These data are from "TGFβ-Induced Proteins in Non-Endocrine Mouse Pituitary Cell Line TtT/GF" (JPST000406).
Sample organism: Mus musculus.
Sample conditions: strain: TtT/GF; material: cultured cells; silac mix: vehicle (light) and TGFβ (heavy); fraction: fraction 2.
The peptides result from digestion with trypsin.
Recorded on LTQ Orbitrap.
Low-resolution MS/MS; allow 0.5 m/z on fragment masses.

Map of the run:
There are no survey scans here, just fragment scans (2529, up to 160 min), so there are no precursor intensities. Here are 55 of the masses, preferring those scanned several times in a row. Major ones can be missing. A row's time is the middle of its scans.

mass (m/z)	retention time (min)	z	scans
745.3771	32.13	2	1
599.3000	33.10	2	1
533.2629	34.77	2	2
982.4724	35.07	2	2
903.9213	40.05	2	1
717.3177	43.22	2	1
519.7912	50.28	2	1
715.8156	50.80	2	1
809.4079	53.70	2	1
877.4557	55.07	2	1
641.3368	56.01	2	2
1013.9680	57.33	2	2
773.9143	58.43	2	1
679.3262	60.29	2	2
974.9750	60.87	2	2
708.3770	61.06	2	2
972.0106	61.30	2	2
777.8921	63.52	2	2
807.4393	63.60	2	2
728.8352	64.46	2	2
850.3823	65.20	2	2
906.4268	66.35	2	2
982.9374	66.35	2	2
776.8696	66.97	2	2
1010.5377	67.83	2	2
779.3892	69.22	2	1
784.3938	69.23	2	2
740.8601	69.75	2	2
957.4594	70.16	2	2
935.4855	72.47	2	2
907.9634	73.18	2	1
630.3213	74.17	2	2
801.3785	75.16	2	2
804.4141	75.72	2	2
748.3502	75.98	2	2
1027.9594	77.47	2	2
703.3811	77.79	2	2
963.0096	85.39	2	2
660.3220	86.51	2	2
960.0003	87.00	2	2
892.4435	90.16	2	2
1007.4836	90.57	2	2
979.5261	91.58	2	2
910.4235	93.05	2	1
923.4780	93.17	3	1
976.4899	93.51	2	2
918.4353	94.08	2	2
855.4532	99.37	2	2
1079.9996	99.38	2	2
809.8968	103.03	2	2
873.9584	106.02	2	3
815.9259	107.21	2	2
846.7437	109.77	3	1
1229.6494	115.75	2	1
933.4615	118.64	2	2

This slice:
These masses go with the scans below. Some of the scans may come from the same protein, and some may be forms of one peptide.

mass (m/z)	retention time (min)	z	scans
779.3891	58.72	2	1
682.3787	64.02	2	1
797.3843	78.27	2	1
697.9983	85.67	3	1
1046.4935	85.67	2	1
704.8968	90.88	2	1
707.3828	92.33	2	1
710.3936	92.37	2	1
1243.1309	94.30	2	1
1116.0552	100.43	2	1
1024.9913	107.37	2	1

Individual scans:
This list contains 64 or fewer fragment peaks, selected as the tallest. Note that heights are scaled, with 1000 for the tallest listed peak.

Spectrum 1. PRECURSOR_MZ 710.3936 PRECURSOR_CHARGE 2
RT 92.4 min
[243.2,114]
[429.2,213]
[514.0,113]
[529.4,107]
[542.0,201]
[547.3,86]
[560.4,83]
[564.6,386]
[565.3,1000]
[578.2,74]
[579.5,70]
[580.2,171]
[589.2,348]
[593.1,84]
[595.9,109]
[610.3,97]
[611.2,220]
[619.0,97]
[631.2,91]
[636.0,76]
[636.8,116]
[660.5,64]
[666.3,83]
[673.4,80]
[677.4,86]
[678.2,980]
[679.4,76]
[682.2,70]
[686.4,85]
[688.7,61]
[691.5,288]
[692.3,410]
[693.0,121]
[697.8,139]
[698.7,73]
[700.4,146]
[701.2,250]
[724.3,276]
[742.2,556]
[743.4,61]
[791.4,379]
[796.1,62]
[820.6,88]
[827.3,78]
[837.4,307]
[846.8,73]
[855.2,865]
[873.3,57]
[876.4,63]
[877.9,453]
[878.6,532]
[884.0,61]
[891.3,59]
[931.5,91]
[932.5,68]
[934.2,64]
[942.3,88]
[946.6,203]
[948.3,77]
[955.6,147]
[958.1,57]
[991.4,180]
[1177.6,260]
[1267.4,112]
Putative peptide: LEWLSLLPDAEK[Label:13C(6)] (near certain, 99%)
Annotation:
243.2 → b2
429.2 → b3
542.0 → b4
547.3 → y5-H2O
565.3 → y5
589.2 → y10²⁺
611.2 → b5-H2O
678.2 → y6
679.4 → y6 13C
701.2 → parent-H2O²⁺
724.3 → b6-H2O
742.2 → b6
743.4 → b6 13C
791.4 → y7
837.4 → b7-H2O
855.2 → b7
878.6 → y8
991.4 → y9
1177.6 → y10
1267.4 → b11

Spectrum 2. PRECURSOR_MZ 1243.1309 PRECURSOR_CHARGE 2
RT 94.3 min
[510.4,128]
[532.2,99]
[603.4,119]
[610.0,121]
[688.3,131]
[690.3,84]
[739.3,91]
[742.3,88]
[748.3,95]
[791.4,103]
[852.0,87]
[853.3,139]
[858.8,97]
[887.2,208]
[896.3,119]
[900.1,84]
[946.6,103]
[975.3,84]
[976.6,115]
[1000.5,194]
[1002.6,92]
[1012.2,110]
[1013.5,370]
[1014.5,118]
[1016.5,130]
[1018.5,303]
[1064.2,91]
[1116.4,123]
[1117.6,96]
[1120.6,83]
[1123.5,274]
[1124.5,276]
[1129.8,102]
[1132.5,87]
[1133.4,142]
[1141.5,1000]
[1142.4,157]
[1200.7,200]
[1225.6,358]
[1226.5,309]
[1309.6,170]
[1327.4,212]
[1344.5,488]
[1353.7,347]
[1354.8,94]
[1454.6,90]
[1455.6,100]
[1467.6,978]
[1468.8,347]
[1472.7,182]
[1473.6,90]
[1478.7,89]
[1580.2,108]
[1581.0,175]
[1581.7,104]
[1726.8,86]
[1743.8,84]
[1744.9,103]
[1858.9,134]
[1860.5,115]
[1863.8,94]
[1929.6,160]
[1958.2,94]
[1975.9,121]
Putative peptide: AGVLSQADYLNLVQC[Carbamidomethyl]ETLEDLK[Label:13C(6)] (near certain, 99%)
Annotation:
742.3 → b8
853.3 → y7
1000.5 → b10-H2O
1013.5 → y8
1014.5 → y8 13C
1018.5 → b10
1120.6 → y19-H2O²⁺
1123.5 → y9-H2O
1124.5 → y9-NH3
1129.8 → y19²⁺
1132.5 → b11
1141.5 → y9
1142.4 → y9 13C
1344.5 → b13
1353.7 → y11
1354.8 → y11 13C
1454.6 → b14-H2O
1455.6 → b14-NH3
1467.6 → y12
1472.7 → b14
1473.6 → b14 13C
1726.8 → y14-NH3
1743.8 → y14
1744.9 → b16-NH3
1858.9 → y15
1975.9 → b18

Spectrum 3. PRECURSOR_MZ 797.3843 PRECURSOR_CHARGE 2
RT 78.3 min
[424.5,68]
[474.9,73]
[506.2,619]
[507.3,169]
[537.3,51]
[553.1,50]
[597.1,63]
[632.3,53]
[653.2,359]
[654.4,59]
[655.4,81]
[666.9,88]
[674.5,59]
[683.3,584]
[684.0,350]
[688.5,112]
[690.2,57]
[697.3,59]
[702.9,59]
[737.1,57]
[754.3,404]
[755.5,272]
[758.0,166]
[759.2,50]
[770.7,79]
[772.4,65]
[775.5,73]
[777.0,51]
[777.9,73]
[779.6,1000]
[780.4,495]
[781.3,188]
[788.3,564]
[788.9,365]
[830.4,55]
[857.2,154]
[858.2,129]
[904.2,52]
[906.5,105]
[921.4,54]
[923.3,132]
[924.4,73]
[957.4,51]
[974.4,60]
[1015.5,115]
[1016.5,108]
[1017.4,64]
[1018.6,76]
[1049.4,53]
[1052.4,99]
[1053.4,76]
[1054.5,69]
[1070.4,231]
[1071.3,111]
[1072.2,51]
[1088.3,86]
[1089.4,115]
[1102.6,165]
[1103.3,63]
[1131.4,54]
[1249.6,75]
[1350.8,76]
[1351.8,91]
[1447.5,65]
Putative peptide: QDTFSGTGFFPLDR[Label:13C(6)] (near certain, 99%)
Annotation:
474.9 → b4-NH3
506.2 → y4
507.3 → y4 13C
653.2 → y5
654.4 → y5 13C
666.9 → y12-H2O²⁺
737.1 → b7
788.3 → parent-H2O²⁺
857.2 → y7
923.3 → b9-H2O
924.4 → b9-H2O 13C
1015.5 → y9
1070.4 → b10-H2O
1088.3 → b10
1102.6 → y10
1249.6 → y11
1447.5 → y13-H2O

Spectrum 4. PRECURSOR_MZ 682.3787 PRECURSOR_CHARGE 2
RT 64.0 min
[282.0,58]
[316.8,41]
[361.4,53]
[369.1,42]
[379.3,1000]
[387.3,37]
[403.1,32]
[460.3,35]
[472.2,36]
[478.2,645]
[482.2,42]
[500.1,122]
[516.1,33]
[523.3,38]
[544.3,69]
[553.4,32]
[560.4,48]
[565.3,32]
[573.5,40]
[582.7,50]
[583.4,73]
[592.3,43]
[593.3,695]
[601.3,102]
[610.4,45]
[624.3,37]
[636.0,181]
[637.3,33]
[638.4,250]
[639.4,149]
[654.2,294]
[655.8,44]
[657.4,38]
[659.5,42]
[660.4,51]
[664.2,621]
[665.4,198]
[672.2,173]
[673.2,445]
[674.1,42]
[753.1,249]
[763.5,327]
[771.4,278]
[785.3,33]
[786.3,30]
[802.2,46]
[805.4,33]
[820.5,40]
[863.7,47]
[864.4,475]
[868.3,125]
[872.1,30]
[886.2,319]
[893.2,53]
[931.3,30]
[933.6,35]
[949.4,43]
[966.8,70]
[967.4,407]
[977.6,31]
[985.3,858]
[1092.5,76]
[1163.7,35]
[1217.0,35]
Putative peptide: SLADLTAVDVPTR[Label:13C(6)] (near certain, 99%)
Annotation:
282.0 → y2
369.1 → b4-H2O
379.3 → y3
387.3 → b4
460.3 → y4-H2O
472.2 → a5
478.2 → y4
482.2 → b5-H2O
500.1 → b5
593.3 → y5
601.3 → b6
654.2 → b7-H2O
672.2 → b7
673.2 → parent-H2O²⁺
763.5 → y7
771.4 → b8
864.4 → y8
868.3 → b9-H2O
886.2 → b9
967.4 → b10-H2O
977.6 → y9
985.3 → b10
1092.5 → y10
1163.7 → y11

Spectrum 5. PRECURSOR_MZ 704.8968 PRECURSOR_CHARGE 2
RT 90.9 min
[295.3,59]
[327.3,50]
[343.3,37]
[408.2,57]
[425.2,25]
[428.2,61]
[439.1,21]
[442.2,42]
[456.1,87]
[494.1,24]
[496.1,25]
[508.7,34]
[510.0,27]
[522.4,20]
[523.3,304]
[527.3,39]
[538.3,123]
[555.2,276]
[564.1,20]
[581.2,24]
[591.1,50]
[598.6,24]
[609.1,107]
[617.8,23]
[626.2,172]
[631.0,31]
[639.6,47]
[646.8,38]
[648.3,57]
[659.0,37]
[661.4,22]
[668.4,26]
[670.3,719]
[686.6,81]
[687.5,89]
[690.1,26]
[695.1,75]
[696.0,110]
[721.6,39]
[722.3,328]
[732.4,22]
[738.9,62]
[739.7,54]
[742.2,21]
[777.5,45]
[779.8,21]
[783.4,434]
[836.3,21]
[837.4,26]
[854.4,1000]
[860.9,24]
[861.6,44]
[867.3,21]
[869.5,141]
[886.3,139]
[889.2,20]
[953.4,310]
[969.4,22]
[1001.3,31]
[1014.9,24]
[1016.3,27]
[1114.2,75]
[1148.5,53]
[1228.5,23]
Putative peptide: LDNLVAIFDINR[Label:13C(6)] (near certain, 99%)
Annotation:
295.3 → y2
343.3 → b3
408.2 → y3
428.2 → a4
439.1 → b4-NH3
456.1 → b4
523.3 → y4
527.3 → a5
538.3 → b5-NH3
555.2 → b5
609.1 → b6-NH3
626.2 → b6
670.3 → y5
696.0 → parent-H2O²⁺
722.3 → b7-NH3
783.4 → y6
837.4 → y7-NH3
854.4 → y7
869.5 → b8-NH3
886.3 → b8
953.4 → y8
1228.5 → b11

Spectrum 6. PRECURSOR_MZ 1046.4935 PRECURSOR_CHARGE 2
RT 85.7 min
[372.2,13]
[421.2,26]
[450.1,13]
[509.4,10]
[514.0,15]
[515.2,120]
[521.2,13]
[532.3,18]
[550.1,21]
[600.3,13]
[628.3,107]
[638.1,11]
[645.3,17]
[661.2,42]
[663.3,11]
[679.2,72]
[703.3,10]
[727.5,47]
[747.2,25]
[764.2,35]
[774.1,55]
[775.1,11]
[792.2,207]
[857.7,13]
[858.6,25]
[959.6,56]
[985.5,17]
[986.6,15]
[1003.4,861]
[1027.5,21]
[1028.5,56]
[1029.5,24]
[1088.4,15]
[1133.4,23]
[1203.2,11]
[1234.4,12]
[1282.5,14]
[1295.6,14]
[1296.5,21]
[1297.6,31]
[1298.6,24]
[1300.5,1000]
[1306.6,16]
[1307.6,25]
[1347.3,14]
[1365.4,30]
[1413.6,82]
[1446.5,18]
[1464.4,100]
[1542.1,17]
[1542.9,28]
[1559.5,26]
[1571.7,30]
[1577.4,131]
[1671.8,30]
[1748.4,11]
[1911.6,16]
Putative peptide: C[Carbamidomethyl]FIEEIPDETMVIGNYR[Label:13C(6)] (near certain, 99%)
Annotation:
421.2 → b3
515.2 → y4
550.1 → b4
628.3 → y5
661.2 → b5-H2O
679.2 → b5
727.5 → y6
764.2 → a6
774.1 → b6-H2O
775.1 → b6-H2O 13C
792.2 → b6
858.6 → y7
959.6 → y8
1133.4 → b9
1234.4 → b10
1300.5 → y11
1365.4 → b11
1413.6 → y12
1464.4 → b12
1542.9 → y13
1559.5 → b13-H2O
1577.4 → b13
1671.8 → y14

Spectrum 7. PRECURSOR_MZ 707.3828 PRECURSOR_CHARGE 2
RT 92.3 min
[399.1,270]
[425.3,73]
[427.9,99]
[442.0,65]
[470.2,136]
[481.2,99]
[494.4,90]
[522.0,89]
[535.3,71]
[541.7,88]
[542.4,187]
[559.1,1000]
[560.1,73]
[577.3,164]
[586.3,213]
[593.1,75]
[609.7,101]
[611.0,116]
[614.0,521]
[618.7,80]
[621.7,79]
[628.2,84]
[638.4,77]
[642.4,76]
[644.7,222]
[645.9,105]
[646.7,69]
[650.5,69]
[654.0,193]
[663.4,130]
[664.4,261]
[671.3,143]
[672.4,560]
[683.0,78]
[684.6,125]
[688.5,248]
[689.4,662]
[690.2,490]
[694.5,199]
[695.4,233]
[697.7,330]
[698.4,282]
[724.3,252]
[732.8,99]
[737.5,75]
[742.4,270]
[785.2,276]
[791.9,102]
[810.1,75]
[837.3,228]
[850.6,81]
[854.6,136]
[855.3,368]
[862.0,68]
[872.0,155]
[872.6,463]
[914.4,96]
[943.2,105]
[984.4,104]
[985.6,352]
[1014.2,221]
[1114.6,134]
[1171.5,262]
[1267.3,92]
Against scan 1, this peptide measures about 6.02 Da lighter. Recurring here: that scan's b4, b6 and b7. Moved by the same mass: scan 1's y5 to 559.1, y6 to 672.4, y7 to 785.2, y8 to 872.6, y9 to 985.6.
Putative peptide: LEWLSLLPDAEK (near certain, 99%)
Annotation:
542.4 → b4
559.1 → y5
560.1 → y5 13C
586.3 → y10²⁺
672.4 → y6
698.4 → parent-H2O²⁺
724.3 → b6-H2O
742.4 → b6
785.2 → y7
855.3 → b7
872.6 → y8
985.6 → y9
1171.5 → y10

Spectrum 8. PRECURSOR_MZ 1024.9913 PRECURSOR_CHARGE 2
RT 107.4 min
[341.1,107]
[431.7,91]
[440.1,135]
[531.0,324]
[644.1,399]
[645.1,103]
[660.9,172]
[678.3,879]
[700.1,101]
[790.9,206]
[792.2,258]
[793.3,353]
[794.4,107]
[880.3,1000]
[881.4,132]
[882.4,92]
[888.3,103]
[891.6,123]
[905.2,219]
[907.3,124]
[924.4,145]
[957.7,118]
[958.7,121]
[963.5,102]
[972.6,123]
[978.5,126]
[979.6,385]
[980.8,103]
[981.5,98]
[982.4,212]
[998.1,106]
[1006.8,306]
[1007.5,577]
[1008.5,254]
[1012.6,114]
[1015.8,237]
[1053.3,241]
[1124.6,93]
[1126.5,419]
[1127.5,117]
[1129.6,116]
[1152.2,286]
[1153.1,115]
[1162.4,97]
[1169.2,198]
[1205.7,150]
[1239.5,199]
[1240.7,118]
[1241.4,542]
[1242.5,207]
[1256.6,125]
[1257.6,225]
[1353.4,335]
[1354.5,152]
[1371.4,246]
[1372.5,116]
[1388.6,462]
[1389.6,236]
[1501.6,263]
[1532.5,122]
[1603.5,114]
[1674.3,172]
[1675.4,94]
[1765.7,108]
Putative peptide: QC[Carbamidomethyl]C[Carbamidomethyl]VLFDFVSDPLSDLK[Label:13C(6)] (near certain, 99%)
Annotation:
531.0 → b4-NH3
644.1 → b5-NH3
645.1 → b5-NH3 13C
678.3 → y6
793.3 → y7
794.4 → y7 13C
880.3 → y8
881.4 → y8 13C
905.2 → b7-H2O
979.6 → y9
1015.8 → parent-H2O²⁺
1053.3 → b8-NH3
1126.5 → y10
1127.5 → y10 13C
1239.5 → b10-NH3
1241.4 → y11
1242.5 → y11 13C
1353.4 → b11-H2O
1371.4 → b11
1372.5 → b11 13C
1388.6 → y12
1389.6 → y12 13C
1501.6 → y13
1765.7 → b15-H2O

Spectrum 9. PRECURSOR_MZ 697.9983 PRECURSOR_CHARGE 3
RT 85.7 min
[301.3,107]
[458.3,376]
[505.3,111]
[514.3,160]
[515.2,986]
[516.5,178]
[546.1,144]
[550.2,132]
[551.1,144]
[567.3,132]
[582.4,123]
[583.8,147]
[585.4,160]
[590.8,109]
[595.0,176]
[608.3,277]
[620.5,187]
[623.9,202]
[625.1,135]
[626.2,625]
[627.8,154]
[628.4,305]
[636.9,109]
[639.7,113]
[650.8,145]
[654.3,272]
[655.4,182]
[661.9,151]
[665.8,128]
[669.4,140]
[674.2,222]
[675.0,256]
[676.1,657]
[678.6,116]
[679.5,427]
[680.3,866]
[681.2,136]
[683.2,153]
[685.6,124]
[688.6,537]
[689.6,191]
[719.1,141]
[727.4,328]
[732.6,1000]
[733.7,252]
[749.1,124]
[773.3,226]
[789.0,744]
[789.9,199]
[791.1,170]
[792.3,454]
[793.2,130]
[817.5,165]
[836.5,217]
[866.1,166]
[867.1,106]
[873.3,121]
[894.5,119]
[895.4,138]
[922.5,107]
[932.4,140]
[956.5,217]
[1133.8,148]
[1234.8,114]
The same neutral mass as scan 6, in a different charge state and at about the same time. The peaks in common include that scan's b4, b5, b6, y4, y5 and y6.
Putative peptide: C[Carbamidomethyl]FIEEIPDETMVIGNYR[Label:13C(6)] (near certain, 99%)
Annotation:
458.3 → y3
515.2 → y4
550.2 → b4
567.3 → b9²⁺
628.4 → y5
650.8 → y11²⁺
679.5 → b5
683.2 → b11²⁺
727.4 → y6
732.6 → b12²⁺
792.3 → b6
793.2 → b6 13C
836.5 → y14²⁺
866.1 → b15-H2O²⁺
956.5 → b16²⁺

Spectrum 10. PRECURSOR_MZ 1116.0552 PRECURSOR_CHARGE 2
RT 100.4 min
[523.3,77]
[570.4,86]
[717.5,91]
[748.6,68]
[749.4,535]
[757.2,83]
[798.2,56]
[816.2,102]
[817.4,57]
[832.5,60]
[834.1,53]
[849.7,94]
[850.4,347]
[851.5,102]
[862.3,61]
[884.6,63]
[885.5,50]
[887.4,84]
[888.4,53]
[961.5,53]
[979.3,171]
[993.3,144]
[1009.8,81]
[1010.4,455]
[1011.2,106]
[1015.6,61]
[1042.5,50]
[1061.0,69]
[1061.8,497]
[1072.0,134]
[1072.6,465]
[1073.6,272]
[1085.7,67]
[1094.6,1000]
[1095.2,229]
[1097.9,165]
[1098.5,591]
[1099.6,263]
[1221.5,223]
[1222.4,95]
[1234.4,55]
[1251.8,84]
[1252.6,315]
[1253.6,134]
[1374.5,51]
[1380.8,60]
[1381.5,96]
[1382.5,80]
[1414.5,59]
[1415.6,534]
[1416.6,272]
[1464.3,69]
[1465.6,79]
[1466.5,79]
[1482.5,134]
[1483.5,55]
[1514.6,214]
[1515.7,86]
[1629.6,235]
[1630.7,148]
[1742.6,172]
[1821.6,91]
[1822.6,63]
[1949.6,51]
Putative peptide: FPLMLDVYELC[Carbamidomethyl]TPELQEK[Label:13C(6)] (near certain, 99%)
Annotation:
523.3 → y4
717.5 → b6
749.4 → y6
798.2 → b7-H2O
816.2 → b7
817.4 → b7 13C
832.5 → y7-H2O
850.4 → y7
851.5 → y7 13C
961.5 → b8-H2O
979.3 → b8
993.3 → y8-NH3
1010.4 → y8
1042.5 → y17²⁺
1221.5 → b10
1222.4 → b10 13C
1234.4 → y10-H2O
1252.6 → y10
1253.6 → y10 13C
1381.5 → b11
1382.5 → b11 13C
1415.6 → y11
1416.6 → y11 13C
1465.6 → b12-NH3
1466.5 → b12-NH3 13C
1482.5 → b12
1483.5 → b12 13C
1514.6 → y12
1515.7 → y12 13C
1629.6 → y13
1630.7 → y13 13C
1742.6 → y14
1821.6 → b15
1822.6 → b15 13C
1949.6 → b16

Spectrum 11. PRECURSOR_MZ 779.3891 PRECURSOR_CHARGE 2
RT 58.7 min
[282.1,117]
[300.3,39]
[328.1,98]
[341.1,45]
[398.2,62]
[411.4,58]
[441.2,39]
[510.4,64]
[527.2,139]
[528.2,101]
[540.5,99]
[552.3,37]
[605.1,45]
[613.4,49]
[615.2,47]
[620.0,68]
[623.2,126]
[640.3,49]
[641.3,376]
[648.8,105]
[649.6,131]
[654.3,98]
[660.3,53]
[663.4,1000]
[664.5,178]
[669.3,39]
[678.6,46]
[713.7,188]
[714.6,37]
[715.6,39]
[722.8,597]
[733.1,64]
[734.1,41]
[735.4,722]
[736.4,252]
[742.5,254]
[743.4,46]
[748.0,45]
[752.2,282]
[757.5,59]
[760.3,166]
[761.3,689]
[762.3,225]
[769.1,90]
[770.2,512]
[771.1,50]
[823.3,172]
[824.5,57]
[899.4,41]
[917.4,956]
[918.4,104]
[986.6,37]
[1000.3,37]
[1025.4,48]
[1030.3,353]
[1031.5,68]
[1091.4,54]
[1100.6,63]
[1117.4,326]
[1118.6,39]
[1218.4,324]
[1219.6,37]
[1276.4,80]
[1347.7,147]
Putative peptide: LPETSLFETEETR[Label:13C(6)] (near certain, 99%)
Annotation:
282.1 → y2
441.2 → b4
510.4 → b5-H2O
540.5 → y4
623.2 → y5-H2O or b6-H2O
641.3 → y5 or b6
722.8 → y12²⁺
752.2 → y6-H2O
760.3 → a7
917.4 → y7
918.4 → y7 13C
1030.3 → y8
1031.5 → y8 13C
1100.6 → y9-NH3
1117.4 → y9
1218.4 → y10
1276.4 → b11
1347.7 → y11

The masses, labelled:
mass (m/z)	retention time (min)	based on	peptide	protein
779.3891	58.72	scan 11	LPETSLFETEETR[Label:13C(6)]	Kars1
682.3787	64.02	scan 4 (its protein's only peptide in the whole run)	SLADLTAVDVPTR[Label:13C(6)]	Ndufs3 (rests on one peptide)
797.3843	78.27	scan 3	QDTFSGTGFFPLDR[Label:13C(6)]	Usp15
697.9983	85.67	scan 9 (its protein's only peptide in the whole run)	C[Carbamidomethyl]FIEEIPDETMVIGNYR[Label:13C(6)]	Tmed4 (or a close relative) (rests on one peptide)
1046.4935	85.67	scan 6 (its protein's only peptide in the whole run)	C[Carbamidomethyl]FIEEIPDETMVIGNYR[Label:13C(6)]	Tmed4 (or a close relative) (rests on one peptide)
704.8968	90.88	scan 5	LDNLVAIFDINR[Label:13C(6)]	Tkt
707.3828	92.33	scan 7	LEWLSLLPDAEK	Esyt1
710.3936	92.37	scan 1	LEWLSLLPDAEK[Label:13C(6)]	Esyt1
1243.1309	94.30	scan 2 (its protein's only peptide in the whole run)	AGVLSQADYLNLVQC[Carbamidomethyl]ETLEDLK[Label:13C(6)]	Atp6v0d1 (rests on one peptide)
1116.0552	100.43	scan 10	FPLMLDVYELC[Carbamidomethyl]TPELQEK[Label:13C(6)]	Usp14
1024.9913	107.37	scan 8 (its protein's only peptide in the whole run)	QC[Carbamidomethyl]C[Carbamidomethyl]VLFDFVSDPLSDLK[Label:13C(6)]	Ppp2r5c (rests on one peptide)